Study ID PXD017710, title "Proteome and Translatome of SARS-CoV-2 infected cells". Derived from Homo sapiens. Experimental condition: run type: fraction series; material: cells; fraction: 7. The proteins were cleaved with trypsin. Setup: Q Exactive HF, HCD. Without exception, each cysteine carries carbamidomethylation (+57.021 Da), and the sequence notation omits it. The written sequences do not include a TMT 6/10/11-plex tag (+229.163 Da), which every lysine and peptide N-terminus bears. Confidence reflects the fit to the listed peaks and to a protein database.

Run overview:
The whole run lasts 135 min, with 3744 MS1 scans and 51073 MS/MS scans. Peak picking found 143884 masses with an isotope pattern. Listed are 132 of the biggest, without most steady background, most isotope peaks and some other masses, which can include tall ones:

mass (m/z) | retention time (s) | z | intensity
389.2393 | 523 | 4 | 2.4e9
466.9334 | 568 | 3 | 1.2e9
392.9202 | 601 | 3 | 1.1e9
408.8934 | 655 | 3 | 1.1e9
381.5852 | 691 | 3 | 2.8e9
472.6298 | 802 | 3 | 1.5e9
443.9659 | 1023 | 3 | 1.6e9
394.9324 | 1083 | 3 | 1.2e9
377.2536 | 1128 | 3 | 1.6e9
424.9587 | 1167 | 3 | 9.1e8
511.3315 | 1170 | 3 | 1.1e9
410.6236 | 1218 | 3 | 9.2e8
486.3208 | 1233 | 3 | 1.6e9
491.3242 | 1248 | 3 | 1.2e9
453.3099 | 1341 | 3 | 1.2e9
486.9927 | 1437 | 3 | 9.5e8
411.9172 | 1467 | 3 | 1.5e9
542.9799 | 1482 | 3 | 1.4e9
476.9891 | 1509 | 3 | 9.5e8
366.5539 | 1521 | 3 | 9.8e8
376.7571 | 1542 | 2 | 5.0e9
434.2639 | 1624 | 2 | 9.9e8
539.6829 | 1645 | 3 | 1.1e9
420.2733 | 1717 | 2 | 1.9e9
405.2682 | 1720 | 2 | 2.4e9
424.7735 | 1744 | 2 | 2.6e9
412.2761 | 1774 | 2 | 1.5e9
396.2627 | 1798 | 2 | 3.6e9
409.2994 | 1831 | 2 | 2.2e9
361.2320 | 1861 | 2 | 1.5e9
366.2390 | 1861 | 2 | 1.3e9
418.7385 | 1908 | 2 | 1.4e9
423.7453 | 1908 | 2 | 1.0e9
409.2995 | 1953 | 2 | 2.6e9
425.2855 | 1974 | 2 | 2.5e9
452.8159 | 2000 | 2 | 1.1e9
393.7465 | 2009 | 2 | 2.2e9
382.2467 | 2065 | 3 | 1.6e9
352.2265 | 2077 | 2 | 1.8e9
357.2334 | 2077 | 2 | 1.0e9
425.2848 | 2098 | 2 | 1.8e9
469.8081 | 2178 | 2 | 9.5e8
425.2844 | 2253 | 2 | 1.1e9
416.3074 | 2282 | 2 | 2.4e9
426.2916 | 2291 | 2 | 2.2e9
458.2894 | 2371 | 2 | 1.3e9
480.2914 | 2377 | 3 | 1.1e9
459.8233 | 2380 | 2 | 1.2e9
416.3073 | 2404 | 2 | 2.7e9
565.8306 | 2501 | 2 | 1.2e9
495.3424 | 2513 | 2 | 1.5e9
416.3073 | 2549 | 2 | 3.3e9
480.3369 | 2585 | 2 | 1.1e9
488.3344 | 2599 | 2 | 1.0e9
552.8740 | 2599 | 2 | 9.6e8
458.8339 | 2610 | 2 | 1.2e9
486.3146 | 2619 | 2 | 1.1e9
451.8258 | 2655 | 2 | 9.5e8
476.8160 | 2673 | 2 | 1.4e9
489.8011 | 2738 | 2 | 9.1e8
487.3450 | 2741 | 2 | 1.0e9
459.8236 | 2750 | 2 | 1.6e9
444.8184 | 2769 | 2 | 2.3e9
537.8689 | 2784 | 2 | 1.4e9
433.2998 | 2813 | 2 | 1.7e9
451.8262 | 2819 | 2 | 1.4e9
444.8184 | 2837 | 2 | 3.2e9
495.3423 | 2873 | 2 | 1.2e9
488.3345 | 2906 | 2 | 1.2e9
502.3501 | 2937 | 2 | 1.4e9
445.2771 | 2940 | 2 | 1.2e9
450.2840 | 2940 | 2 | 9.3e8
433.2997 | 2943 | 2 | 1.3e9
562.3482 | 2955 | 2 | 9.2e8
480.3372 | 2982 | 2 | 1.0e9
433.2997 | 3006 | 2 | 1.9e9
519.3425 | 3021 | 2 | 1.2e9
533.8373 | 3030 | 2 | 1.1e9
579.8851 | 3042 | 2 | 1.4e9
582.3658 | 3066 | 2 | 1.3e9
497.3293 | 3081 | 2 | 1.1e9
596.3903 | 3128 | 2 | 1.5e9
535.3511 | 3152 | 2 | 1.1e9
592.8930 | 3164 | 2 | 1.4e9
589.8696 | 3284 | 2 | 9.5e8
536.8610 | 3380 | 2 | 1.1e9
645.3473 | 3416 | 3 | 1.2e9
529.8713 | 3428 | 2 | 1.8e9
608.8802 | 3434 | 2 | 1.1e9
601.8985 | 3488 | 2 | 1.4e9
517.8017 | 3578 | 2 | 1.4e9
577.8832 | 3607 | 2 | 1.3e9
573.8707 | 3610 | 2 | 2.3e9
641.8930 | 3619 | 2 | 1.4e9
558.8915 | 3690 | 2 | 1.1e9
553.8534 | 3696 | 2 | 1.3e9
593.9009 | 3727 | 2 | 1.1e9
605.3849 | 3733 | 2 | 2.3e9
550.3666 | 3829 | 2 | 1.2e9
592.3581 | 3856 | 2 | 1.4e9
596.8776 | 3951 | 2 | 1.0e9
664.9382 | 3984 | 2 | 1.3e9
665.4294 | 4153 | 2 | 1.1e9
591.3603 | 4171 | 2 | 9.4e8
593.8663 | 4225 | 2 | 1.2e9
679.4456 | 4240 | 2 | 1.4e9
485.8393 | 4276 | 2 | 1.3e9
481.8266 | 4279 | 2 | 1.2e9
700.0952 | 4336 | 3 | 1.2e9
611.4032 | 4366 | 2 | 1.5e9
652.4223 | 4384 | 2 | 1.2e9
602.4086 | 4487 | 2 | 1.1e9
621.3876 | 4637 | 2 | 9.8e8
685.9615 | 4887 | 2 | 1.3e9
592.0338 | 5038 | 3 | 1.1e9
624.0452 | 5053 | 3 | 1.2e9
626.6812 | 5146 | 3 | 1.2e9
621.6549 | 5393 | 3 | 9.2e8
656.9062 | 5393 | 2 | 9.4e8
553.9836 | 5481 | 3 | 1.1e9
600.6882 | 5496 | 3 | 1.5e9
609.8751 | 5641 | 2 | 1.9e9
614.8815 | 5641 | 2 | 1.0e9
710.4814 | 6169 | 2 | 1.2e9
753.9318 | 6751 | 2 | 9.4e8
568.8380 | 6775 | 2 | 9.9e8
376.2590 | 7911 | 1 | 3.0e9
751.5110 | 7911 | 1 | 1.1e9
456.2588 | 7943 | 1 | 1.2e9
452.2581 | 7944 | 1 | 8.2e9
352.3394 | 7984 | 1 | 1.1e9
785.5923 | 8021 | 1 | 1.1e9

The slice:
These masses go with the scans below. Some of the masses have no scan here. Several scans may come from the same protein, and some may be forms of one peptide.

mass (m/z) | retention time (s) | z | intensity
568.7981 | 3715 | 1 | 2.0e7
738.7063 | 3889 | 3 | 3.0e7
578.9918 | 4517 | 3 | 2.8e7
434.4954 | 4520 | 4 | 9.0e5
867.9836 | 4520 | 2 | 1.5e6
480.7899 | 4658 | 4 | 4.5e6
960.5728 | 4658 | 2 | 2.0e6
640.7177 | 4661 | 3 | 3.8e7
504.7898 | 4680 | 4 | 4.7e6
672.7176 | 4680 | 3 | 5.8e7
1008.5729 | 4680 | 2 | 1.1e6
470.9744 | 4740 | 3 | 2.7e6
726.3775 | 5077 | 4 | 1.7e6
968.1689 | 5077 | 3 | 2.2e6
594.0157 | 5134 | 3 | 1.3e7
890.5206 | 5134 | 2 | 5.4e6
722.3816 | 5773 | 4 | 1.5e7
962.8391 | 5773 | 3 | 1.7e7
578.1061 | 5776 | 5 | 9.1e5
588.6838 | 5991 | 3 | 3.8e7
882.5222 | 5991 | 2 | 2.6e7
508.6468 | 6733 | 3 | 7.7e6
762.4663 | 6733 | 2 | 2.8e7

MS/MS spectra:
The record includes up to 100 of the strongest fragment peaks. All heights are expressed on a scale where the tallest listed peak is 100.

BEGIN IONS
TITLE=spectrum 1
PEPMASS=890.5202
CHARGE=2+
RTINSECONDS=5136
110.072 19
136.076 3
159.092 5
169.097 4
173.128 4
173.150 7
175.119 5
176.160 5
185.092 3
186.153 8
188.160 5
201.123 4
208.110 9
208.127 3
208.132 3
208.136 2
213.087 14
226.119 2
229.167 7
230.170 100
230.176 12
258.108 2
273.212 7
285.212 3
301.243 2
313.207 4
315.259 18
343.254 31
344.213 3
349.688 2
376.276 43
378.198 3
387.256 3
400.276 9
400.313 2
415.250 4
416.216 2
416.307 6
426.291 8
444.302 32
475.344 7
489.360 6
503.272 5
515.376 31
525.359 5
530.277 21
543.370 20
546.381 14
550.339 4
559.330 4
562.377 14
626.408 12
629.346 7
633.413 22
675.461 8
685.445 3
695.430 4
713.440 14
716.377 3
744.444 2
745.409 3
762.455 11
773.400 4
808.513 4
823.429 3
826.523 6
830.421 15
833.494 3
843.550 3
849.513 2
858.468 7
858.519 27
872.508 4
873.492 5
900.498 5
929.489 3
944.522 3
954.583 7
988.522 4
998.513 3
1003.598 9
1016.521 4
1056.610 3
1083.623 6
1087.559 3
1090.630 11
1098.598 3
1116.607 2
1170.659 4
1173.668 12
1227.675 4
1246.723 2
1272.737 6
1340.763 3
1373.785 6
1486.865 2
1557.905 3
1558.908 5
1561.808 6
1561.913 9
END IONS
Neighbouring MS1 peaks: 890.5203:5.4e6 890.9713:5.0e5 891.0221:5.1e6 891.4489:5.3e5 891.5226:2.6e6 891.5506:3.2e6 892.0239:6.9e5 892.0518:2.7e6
Identified fragments: y1 +K = 376.276, y2 +L = 489.360, y3 +G = 546.381, y4 +S = 633.413, y5 +E = 762.455, y7 +LQ = 1003.598, y8 +S = 1090.630, b1 +L = 343.254, b2 +T = 444.302, b3 +V = 543.370, y5-H2O = 744.444, y6-NH3 = 873.492, y9-CH4SO = 1173.668, y10-CH4SO = 1272.737, y11-CH4SO = 1373.785, b2-H2O = 426.291, b3-H2O = 525.359, b4-CH4SO = 626.408, b5-CH4SO = 713.440, b6-CH4SO = 826.523, b6-H2O = 872.508, b7-CH4SO = 954.583, b8-CH4SO = 1083.623, b9-CH4SO = 1170.659, b10-CH4SO = 1227.675, b11-CH4SO = 1340.763, a1 = 315.259, a2 = 416.307, a3 = 515.376, prec-CH4SO++ = 858.519, whole tag = 230.170
Proposed sequence: LTVM(+15.99)SLQESGLK - very strong, 99%
From: Filamin-B (FLNB, O75369)

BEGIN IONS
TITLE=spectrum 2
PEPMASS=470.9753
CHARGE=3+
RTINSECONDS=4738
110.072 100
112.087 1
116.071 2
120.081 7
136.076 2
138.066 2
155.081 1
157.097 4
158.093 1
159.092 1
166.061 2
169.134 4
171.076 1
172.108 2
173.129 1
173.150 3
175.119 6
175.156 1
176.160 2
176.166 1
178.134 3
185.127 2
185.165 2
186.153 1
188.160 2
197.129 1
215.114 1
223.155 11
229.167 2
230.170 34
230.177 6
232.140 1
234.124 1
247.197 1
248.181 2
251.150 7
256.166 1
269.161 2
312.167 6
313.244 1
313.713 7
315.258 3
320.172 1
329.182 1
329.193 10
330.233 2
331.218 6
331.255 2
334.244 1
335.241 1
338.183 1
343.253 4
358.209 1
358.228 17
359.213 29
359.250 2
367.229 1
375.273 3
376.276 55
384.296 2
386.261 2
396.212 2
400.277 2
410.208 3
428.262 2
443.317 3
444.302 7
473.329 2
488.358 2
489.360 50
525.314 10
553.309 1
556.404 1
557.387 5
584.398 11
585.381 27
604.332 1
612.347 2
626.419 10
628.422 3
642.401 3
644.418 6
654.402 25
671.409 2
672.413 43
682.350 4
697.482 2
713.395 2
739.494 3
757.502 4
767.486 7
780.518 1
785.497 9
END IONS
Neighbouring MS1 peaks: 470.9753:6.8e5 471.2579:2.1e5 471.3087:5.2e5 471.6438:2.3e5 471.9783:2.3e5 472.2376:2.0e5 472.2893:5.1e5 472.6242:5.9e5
Identified fragments: y1 +K = 376.276, y2 +I = 489.360, y3 +H = 626.419, y3++ = 313.713, b1 +E = 359.213, b3 +LI = 585.381, b4 +S = 672.413, b5 +L = 785.497, y1-NH3 = 359.250, b4-H2O = 654.402, b5-H2O = 767.486, a1 = 331.218, a2 = 444.302, a3 = 557.387, a4 = 644.418, a5 = 757.502, internal-LH-CO = 223.155, internal-LH = 251.150, internal-SLH-H2O = 320.172, internal-SLH = 338.183, imm H = 110.072, whole tag = 230.170
Proposed sequence: ELISLHIK - very strong, 99%
From: Inositol polyphosphate 4-phosphatase type II (INPP4B, O15327)

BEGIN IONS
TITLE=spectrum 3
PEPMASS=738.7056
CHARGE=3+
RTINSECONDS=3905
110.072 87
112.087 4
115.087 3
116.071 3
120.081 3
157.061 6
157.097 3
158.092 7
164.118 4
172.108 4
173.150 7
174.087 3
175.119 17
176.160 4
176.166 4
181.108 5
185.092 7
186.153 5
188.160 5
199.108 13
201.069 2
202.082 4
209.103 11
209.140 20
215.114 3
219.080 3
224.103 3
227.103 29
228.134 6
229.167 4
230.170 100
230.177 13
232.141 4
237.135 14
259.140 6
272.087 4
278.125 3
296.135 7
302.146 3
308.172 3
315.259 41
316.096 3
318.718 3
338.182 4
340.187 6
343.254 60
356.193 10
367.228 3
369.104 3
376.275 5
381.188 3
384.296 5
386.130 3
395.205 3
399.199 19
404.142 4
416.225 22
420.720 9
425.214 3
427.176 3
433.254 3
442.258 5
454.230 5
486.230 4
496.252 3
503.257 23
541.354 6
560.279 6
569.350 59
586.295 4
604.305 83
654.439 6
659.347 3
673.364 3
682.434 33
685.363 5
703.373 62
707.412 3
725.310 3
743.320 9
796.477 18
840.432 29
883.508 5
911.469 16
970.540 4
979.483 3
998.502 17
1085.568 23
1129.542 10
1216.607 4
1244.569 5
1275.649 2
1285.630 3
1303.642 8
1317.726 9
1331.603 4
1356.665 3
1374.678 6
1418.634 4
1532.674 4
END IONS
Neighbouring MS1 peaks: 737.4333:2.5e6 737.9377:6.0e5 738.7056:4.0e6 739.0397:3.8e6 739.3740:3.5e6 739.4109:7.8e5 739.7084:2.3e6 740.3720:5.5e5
Identified fragments: y1 +R = 175.119, y2 +G = 232.141, y4 +PS = 416.225, y5 +S = 503.257, y6 +T = 604.305, y7 +V = 703.373, y8 +H = 840.432, y8++ = 420.720, y9 +A = 911.469, y10 +S = 998.502, y11 +M = 1129.542, y12 +D = 1244.569, y13 +S = 1331.603, y14 +S = 1418.634, y15 +N = 1532.674, b1 +I = 343.254, b3 +PE = 569.350, b4 +I = 682.434, b5 +N = 796.477, b6 +S = 883.508, b7 +S = 970.540, b8 +D = 1085.568, b9 +M = 1216.607, b10 +S = 1303.642, b11 +A = 1374.678, y1-NH3 = 158.092, y2-NH3 = 215.114, y3-NH3 = 302.146, y4-NH3 = 399.199, y5-NH3 = 486.230, y6-H2O = 586.295, y7-H2O = 685.363, b10-H2O = 1285.630, b11-H2O = 1356.665, a1 = 315.259, a3 = 541.354, a4 = 654.439, a10 = 1275.649, internal-SP-CO = 157.097, internal-NS-CO = 174.087, internal-AH-CO = 181.108, internal-SP = 185.092, internal-PE-CO = 199.108, internal-MS-H2O = 201.069, internal-NS = 202.082, internal-AH = 209.103, internal-HV-CO = 209.140, internal-MS = 219.080, internal-PE = 227.103, internal-IN = 228.134, internal-HV = 237.135, internal-SAH-H2O = 278.125, internal-SAH = 296.135, internal-AHV = 308.172, internal-HVT = 338.182, internal-PEI = 340.187, internal-SAHV = 395.205, internal-NSSD = 404.142, internal-HVTS = 425.214, internal-MSAH = 427.176, internal-PEIN = 454.230, imm H = 110.072, imm R-NH3 = 112.087, whole tag = 230.170
Proposed sequence: IPEINSSDMSAHVTSPSGR - very strong, 99%
From: Filamin-B (FLNB, O75369)

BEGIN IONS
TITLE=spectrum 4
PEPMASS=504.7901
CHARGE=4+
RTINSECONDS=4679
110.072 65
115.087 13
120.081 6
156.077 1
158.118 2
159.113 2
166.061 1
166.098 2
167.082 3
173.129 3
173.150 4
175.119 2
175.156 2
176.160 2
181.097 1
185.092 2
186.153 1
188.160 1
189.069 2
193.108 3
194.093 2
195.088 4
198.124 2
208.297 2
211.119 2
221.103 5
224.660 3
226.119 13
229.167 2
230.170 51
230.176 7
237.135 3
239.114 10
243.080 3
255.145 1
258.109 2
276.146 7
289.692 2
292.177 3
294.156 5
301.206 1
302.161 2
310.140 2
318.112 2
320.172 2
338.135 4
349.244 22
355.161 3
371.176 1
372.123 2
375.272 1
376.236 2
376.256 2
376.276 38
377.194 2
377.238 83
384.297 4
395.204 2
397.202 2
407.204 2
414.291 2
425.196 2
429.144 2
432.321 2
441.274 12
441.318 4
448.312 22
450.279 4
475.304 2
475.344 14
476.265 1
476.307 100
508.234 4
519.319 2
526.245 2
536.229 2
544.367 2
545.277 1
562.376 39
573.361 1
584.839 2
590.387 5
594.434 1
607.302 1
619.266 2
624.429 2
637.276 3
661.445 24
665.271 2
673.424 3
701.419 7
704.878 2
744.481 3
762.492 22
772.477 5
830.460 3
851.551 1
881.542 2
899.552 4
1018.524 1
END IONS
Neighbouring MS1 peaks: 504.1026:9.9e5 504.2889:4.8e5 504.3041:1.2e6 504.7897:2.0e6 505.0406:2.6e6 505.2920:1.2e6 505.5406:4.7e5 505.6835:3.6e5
Identified fragments: y1 +K = 376.276, y2 +V = 475.344, y3 +S = 562.376, y4 +V = 661.445, y5 +T = 762.492, y6 +H = 899.552, y6++ = 450.279, b1 +F = 377.238, b2 +V = 476.307, b3 +P = 573.361, b4 +Q = 701.419, b5 +E = 830.460, b7 +MG = 1018.524, y3-H2O = 544.367, y5-H2O = 744.481, y6-H2O = 881.542, y6-H2O++ = 441.274, y8-H2O++ = 519.319, y9-H2O++ = 584.839, a1 = 349.244, a2 = 448.312, a4 = 673.424, internal-MG = 189.069, internal-PQ-CO = 198.124, internal-HT-CO = 211.119, internal-HT-H2O = 221.103, internal-PQ = 226.119, internal-VH = 237.135, internal-HT = 239.114, internal-QE = 258.109, internal-GVH = 294.156, internal-EMG = 318.112, internal-PQE = 355.161, internal-GVHT = 395.204, internal-MGVH = 425.196, imm H = 110.072, imm F = 120.081, whole tag = 230.170
Proposed sequence: FVPQEMGVHTVSVK - very strong, 99%
From: Filamin-B (FLNB, O75369)

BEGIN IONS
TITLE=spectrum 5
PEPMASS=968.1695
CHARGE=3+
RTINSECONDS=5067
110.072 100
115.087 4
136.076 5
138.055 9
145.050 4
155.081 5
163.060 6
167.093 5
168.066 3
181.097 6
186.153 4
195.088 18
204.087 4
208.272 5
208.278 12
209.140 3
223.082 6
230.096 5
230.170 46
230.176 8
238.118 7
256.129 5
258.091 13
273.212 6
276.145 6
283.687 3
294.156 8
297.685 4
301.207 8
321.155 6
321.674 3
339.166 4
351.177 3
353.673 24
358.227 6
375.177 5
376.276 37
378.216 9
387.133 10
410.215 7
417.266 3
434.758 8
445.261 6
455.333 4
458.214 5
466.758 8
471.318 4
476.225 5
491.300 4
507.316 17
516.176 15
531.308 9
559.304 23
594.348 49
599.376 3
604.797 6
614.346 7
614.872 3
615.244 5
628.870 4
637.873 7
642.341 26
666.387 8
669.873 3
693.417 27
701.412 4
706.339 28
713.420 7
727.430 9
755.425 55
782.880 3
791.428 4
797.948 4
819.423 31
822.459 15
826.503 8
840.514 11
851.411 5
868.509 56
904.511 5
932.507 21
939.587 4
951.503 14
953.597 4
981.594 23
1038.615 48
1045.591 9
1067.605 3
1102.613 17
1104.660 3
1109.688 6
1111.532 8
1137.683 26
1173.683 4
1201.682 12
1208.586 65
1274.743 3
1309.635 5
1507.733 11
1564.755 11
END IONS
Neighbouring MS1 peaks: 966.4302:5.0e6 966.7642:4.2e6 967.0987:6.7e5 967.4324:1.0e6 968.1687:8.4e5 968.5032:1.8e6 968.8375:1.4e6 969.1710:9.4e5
Identified fragments: y1 +K = 376.276, y2 +M = 507.316, y3 +S = 594.348, y4 +V = 693.417, y5 +E = 822.459, y6 +E = 951.503, y7 +C = 1111.532, y8 +P = 1208.586, y8++ = 604.797, y9 +T = 1309.635, y11 +PT = 1507.733, y12 +G = 1564.755, y12++ = 782.880, y13++ +H = 851.411, b1 +A = 301.207, b2 +G = 358.227, b3 +S = 445.261, b4 +N = 559.304, b5 +M(+15.99) = 706.339, b6 +L = 819.423, b7 +L = 932.507, b8 +I = 1045.591, b9 +G = 1102.613, b10 +V = 1201.682, b11++ +H = 669.873, b5-CH4SO = 642.341, b6-CH4SO = 755.425, b7-CH4SO = 868.509, b8-CH4SO = 981.594, b9-CH4SO = 1038.615, b10-CH4SO = 1137.683, b11-CH4SO = 1274.743, a1 = 273.212, a3 = 417.266, a4 = 531.308, a6 = 791.428, a7 = 904.511, a10 = 1173.683, internal-GP = 155.081, internal-HG-CO = 167.093, internal-HG = 195.088, internal-PC-CO = 230.096, internal-GPT-H2O = 238.118, internal-GPT = 256.129, internal-PC = 258.091, internal-GVH = 294.156, internal-GVHG = 351.177, internal-PCE = 387.133, internal-PCEE = 516.176, internal-PCEEV = 615.244, imm H = 110.072, whole tag = 230.170
Proposed sequence: AGSNM(+15.99)LLIGVHGPTTPCEEVSMK - very strong, 99%
From: Filamin-B (FLNB, O75369)

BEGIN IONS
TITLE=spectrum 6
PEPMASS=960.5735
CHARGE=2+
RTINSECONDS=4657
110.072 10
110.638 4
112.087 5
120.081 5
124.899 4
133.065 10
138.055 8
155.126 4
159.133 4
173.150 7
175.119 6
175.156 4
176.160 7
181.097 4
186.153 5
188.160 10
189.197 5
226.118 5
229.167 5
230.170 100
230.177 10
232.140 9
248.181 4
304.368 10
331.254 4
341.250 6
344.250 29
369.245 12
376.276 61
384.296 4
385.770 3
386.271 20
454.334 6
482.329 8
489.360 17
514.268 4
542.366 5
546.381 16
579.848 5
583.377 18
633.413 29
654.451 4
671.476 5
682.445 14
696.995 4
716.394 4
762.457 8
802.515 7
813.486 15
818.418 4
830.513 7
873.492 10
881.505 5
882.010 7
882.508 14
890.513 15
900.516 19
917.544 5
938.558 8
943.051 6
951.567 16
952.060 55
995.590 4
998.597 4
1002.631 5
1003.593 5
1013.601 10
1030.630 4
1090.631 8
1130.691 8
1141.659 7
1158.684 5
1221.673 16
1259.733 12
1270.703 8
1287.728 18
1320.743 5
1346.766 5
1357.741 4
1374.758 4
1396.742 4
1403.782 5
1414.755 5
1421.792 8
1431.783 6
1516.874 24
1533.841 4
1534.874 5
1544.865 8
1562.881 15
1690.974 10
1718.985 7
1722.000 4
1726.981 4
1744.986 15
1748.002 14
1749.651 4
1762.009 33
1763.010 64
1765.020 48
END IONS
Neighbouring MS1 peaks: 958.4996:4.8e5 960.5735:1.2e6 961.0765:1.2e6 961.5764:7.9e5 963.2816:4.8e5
Against scan 1, the neutral mass is about 140.11 Da heavier. The peaks in common include that scan's y1, y2, y3, y4, y5, y7 and y8.
Identified fragments: y1 +K = 376.276, y2 +L = 489.360, y3 +G = 546.381, y4 +S = 633.413, y5 +E = 762.457, y6 +Q = 890.513, y7 +L = 1003.593, y8 +S = 1090.631, y9 +M = 1221.673, y10 +V = 1320.743, y11 +T = 1421.792, y12 +L = 1534.874, b1 +R = 386.271, b5 = 830.513, b6 +S = 917.544, b7 +L = 1030.630, b8 +Q = 1158.684, b8++ = 579.848, b9 +E = 1287.728, b10 +S = 1374.758, b11 +G = 1431.783, b11++ = 716.394, b12 +L = 1544.865, y6-NH3 = 873.492, y11-H2O = 1403.782, y12-H2O = 1516.874, b2-NH3 = 482.329, b3-NH3 = 583.377, b4-NH3 = 682.445, b5-NH3 = 813.486, b6-NH3 = 900.516, b7-NH3 = 1013.601, b8-NH3 = 1141.659, b9-NH3 = 1270.703, b10-NH3 = 1357.741, b11-NH3 = 1414.755, a5 = 802.515, a7 = 1002.631, a8 = 1130.691, a9 = 1259.733, a10 = 1346.766, prec-H2O++ = 951.567, prec-NH3++ = 952.060, imm R-NH3 = 112.087, whole tag = 230.170
Proposed sequence: RLTVMSLQESGLK - very strong, 99%
From: Filamin-B (FLNB, O75369)

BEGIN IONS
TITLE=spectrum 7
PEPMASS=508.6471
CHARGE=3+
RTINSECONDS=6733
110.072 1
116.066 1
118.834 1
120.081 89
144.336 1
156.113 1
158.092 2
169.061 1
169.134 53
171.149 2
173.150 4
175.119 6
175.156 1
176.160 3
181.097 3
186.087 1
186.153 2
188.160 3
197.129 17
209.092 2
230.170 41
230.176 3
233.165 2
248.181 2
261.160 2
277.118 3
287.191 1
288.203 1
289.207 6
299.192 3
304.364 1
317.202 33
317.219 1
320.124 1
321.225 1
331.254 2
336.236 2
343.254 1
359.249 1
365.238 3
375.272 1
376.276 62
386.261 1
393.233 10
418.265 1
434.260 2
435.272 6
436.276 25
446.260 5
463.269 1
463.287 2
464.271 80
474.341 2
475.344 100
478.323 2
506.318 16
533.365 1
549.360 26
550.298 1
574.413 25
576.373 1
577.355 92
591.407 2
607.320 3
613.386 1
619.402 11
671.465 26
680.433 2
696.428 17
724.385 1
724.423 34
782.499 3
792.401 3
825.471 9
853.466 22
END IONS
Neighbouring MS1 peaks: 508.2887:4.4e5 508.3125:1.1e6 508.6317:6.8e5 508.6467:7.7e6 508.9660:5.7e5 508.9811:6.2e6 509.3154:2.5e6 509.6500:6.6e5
Identified fragments: y1 +K = 376.276, y2 +V = 475.344, y3 +V = 574.413, y4 +P = 671.465, y4++ = 336.236, b1 +S = 317.202, b2 +F = 464.271, b3 +L = 577.355, b4 +F = 724.423, b5 +E = 853.466, y1-NH3 = 359.249, y5-H2O = 782.499, b2-H2O = 446.260, a1 = 289.207, a2 = 436.276, a3 = 549.360, a4 = 696.428, a5 = 825.471, internal-PV-CO = 169.134, internal-PV = 197.129, internal-FL-CO = 233.165, internal-FL = 261.160, internal-FE = 277.118, imm F = 120.081, whole tag = 230.170
Proposed sequence: SFLFEPVVK - very strong, 99%
From: Serine/threonine-protein phosphatase 4 regulatory subunit 3A (PPP4R3A, Q6IN85)

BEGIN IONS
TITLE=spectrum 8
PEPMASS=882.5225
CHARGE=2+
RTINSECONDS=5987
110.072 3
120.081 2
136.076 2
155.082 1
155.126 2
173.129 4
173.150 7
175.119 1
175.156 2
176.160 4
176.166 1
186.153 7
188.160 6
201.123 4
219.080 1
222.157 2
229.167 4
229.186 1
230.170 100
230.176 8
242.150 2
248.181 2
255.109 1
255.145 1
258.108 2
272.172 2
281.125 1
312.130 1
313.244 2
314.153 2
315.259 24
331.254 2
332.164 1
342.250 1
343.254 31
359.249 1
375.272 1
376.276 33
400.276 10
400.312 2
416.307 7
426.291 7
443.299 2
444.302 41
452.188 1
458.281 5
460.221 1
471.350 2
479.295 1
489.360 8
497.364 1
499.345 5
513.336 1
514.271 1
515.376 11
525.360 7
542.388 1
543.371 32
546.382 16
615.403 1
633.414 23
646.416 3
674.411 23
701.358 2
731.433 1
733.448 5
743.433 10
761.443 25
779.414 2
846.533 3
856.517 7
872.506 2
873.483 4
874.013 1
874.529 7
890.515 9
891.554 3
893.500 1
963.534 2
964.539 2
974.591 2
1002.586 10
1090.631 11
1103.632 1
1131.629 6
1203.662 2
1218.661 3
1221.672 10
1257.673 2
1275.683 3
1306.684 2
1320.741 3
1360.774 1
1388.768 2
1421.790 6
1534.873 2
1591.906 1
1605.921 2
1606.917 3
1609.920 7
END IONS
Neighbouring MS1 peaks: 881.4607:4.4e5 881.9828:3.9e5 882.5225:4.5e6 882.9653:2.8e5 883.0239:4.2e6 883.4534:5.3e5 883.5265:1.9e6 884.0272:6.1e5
Compared with scan 1, this peptide measures about 16.00 Da lighter. The peaks in common include scan 1's b1, b2, b3, y1, y2, y3, y4 and y8.
Identified fragments: y1 +K = 376.276, y2 +L = 489.360, y3 +G = 546.382, y4 +S = 633.414, y6 +QE = 890.515, y8 +SL = 1090.631, y9 +M = 1221.672, y10 +V = 1320.741, y11 +T = 1421.790, b1 +L = 343.254, b2 +T = 444.302, b3 +V = 543.371, b4 +M = 674.411, b5 +S = 761.443, b6 +L = 874.529, b7 +Q = 1002.586, b8 +E = 1131.629, b9 +S = 1218.661, b10 +G = 1275.683, b11 +L = 1388.768, y1-NH3 = 359.249, y2-H2O = 471.350, y4-H2O = 615.403, y6-H2O = 872.506, y6-NH3 = 873.483, y9-H2O = 1203.662, b2-H2O = 426.291, b3-H2O = 525.360, b5-H2O = 743.433, b6-H2O = 856.517, b10-H2O = 1257.673, a1 = 315.259, a2 = 416.307, a3 = 515.376, a4 = 646.416, a5 = 733.448, a6 = 846.533, a7 = 974.591, a8 = 1103.632, a11 = 1360.774, prec-NH3++ = 874.013, internal-TV-CO = 173.129, internal-TV = 201.123, internal-MS = 219.080, internal-LQ = 242.150, internal-QE = 258.108, internal-TVM-H2O = 314.153, internal-TVM = 332.164, internal-MSLQ = 460.221, whole tag = 230.170
Proposed sequence: LTVMSLQESGLK - very strong, 99%
From: Filamin-B (FLNB, O75369)

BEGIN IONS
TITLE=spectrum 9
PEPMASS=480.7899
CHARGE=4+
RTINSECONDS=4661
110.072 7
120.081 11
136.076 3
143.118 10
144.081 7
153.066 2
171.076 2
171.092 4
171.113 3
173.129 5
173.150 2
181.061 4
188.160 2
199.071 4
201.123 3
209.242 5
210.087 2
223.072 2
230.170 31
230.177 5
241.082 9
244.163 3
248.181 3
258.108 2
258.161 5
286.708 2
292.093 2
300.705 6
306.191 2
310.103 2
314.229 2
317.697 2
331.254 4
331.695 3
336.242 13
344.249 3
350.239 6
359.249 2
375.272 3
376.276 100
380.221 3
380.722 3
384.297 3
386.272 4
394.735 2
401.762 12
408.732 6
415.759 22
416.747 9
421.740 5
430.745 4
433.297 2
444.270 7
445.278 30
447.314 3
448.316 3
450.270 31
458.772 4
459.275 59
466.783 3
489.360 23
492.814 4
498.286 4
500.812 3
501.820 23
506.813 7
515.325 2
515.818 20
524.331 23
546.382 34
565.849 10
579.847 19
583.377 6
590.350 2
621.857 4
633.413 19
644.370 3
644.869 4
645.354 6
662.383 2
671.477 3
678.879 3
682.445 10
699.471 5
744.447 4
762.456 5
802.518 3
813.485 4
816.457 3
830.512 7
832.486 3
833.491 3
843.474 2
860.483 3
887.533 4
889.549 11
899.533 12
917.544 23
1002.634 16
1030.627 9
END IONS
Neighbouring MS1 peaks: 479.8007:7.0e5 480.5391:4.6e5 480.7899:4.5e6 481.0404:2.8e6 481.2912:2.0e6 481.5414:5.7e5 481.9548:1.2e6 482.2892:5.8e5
The same neutral mass as scan 6, in a different charge state and at about the same time. Recurring here: scan 6's b6, b7, b8++, y1, y2, y3, y4 and y5.
Identified fragments: y1 +K = 376.276, y2 +L = 489.360, y3 +G = 546.382, y4 +S = 633.413, y5 +E = 762.456, b1 +R = 386.272, b3++ +LT = 300.705, b4 +V = 699.471, b4++ = 350.239, b5 +M = 830.512, b5++ = 415.759, b6 +S = 917.544, b6++ = 459.275, b7 +L = 1030.627, b7++ = 515.818, b8++ +Q = 579.847, b9++ +E = 644.370, y1-NH3 = 359.249, y5-H2O = 744.447, b3-NH3 = 583.377, b4-NH3 = 682.445, b5-NH3 = 813.485, b6-H2O = 899.533, b6-H2O++ = 450.270, b7-H2O++ = 506.813, b10-H2O++ = 678.879, a4 = 671.477, a5 = 802.518, a6 = 889.549, a7 = 1002.634, internal-GL-CO = 143.118, internal-GL = 171.113, internal-TV-CO = 173.129, internal-TV = 201.123, internal-QE = 258.108, whole tag = 230.170, b9++ isotope = 644.869
Proposed sequence: RLTVMSLQESGLK - very strong, 99%
From: Filamin-B (FLNB, O75369)

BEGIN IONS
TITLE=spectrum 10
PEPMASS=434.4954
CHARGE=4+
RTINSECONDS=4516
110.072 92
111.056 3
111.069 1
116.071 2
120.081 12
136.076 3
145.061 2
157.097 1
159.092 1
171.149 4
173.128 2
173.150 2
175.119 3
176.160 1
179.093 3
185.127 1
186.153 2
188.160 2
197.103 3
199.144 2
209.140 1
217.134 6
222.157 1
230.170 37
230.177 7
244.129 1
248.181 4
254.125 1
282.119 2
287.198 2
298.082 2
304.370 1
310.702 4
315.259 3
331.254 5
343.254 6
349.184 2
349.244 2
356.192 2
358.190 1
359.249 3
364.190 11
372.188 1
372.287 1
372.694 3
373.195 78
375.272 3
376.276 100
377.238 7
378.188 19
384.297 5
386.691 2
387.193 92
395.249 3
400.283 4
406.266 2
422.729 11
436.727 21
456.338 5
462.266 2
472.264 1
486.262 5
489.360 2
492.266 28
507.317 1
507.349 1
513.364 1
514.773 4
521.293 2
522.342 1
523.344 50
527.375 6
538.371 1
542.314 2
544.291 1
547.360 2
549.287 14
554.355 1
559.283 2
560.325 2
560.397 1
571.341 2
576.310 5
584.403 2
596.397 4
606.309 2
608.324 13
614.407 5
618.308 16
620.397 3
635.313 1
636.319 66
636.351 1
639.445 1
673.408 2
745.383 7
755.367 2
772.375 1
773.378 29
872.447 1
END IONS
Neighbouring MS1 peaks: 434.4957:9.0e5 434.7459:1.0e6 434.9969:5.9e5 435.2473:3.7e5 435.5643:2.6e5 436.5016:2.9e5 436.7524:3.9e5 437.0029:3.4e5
Identified fragments: y1 +K = 376.276, y2 +F = 523.344, y3 +P = 620.397, y3++ = 310.702, b1 +F = 377.238, b2 +N(+0.98) = 492.266, b3 +G = 549.287, b4 +S = 636.319, b5 +H = 773.378, b5++ = 387.193, b6 +V = 872.447, b6++ = 436.727, b7++ +V = 486.262, b8++ +G = 514.773, y1-NH3 = 359.249, b4-H2O = 618.308, b5-H2O = 755.367, b5-H2O++ = 378.188, a1 = 349.244, a3 = 521.293, a4 = 608.324, a5 = 745.383, internal-GS = 145.061, internal-VG = 157.097, internal-VV-CO = 171.149, internal-VV = 199.144, internal-VGS = 244.129, internal-GSH = 282.119, imm H = 110.072, imm F = 120.081, whole tag = 230.170
Proposed sequence: FN(+0.98)GSHVVGSPFK - very strong, 99%
From: Filamin-B (FLNB, O75369)

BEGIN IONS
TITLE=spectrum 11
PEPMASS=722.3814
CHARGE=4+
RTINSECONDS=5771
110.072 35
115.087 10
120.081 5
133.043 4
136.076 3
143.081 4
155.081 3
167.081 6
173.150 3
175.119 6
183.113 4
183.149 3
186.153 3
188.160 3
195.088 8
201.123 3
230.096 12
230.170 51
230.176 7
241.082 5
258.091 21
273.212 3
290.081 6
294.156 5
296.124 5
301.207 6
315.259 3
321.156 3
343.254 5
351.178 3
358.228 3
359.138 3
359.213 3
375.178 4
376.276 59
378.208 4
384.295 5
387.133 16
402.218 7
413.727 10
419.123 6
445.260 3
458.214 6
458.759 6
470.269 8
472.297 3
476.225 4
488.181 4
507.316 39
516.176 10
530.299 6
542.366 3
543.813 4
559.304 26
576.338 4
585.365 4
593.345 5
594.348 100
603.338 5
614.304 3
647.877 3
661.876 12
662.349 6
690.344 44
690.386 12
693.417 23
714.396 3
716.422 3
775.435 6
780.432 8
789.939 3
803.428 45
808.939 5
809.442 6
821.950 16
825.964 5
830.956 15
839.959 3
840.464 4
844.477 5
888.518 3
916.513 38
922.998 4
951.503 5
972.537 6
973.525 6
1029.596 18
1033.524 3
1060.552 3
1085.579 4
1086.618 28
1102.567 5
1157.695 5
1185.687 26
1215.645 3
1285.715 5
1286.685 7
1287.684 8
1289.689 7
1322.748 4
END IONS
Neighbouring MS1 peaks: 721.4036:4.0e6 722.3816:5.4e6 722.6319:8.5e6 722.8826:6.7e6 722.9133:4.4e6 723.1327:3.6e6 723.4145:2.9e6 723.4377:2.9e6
Against scan 5, this peptide measures about 15.99 Da lighter. Recurring here: scan 5's b2, b3, b4, y1, y2, y3, y4 and y6. Shifted by that mass: scan 5's b5 to 690.344, b6 to 803.428, b7 to 916.513, b8 to 1029.596, b9 to 1086.618.
Identified fragments: y1 +K = 376.276, y2 +M = 507.316, y3 +S = 594.348, y4 +V = 693.417, y6 +EE = 951.503, b1 +A = 301.207, b2 +G = 358.228, b3 +S = 445.260, b4 +N = 559.304, b5 +M = 690.344, b6 +L = 803.428, b7 +L = 916.513, b8 +I = 1029.596, b9 +G = 1086.618, b10 +V = 1185.687, b11 +H = 1322.748, b11++ = 661.876, b12++ +G = 690.386, b15++ +PTT = 839.959, y3-H2O = 576.338, b14-H2O++ = 780.432, b15-H2O++ = 830.956, a1 = 273.212, a5 = 662.349, a6 = 775.435, a7 = 888.518, a10 = 1157.695, internal-GP = 155.081, internal-HG = 195.088, internal-PC-CO = 230.096, internal-PC = 258.091, internal-CE = 290.081, internal-GVH = 294.156, internal-GVHG = 351.178, internal-TPC = 359.138, internal-PCE = 387.133, internal-CEE = 419.123, internal-TPCE = 488.181, internal-PCEE = 516.176, imm H = 110.072, imm C(cam) = 133.043, whole tag = 230.170, b15++ isotope = 840.464
Proposed sequence: AGSNMLLIGVHGPTTPCEEVSMK - very strong, 99%
From: Filamin-B (FLNB, O75369)

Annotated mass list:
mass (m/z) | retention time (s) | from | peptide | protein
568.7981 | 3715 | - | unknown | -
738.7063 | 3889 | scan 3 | IPEINSSDMSAHVTSPSGR | FLNB
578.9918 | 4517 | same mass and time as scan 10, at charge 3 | FN(+0.98)GSHVVGSPFK | FLNB
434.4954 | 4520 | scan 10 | FN(+0.98)GSHVVGSPFK | FLNB
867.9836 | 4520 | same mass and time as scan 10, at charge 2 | FN(+0.98)GSHVVGSPFK | FLNB
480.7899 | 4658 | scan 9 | RLTVMSLQESGLK | FLNB
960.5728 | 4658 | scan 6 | RLTVMSLQESGLK | FLNB
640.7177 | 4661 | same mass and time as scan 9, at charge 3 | RLTVMSLQESGLK | FLNB
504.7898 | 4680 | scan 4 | FVPQEMGVHTVSVK | FLNB
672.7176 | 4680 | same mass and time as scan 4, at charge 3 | FVPQEMGVHTVSVK | FLNB
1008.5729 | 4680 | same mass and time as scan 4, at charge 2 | FVPQEMGVHTVSVK | FLNB
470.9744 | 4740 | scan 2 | ELISLHIK | INPP4B
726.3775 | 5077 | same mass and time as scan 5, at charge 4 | AGSNM(+15.99)LLIGVHGPTTPCEEVSMK | FLNB
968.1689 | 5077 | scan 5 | AGSNM(+15.99)LLIGVHGPTTPCEEVSMK | FLNB
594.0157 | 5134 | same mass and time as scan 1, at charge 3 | LTVM(+15.99)SLQESGLK | FLNB
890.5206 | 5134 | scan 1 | LTVM(+15.99)SLQESGLK | FLNB
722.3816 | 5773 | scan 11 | AGSNMLLIGVHGPTTPCEEVSMK | FLNB
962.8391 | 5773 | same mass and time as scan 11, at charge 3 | AGSNMLLIGVHGPTTPCEEVSMK | FLNB
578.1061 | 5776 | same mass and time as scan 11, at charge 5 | AGSNMLLIGVHGPTTPCEEVSMK | FLNB
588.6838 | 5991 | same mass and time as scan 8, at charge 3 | LTVMSLQESGLK | FLNB
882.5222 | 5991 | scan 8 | LTVMSLQESGLK | FLNB
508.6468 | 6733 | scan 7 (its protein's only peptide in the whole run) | SFLFEPVVK | PPP4R3A (rests on one peptide)
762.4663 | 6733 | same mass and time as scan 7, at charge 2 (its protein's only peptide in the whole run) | SFLFEPVVK | PPP4R3A (rests on one peptide)

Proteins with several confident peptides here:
- Scans 1, 3, 4, 5, 6, 8, 9, 10 and 11: 6 peptides of Filamin-B (FLNB, O75369). These scans cover residues 2121-2139, 2157-2170, 2289-2301, 2361-2372 and 2540-2562 of its 2602 residues.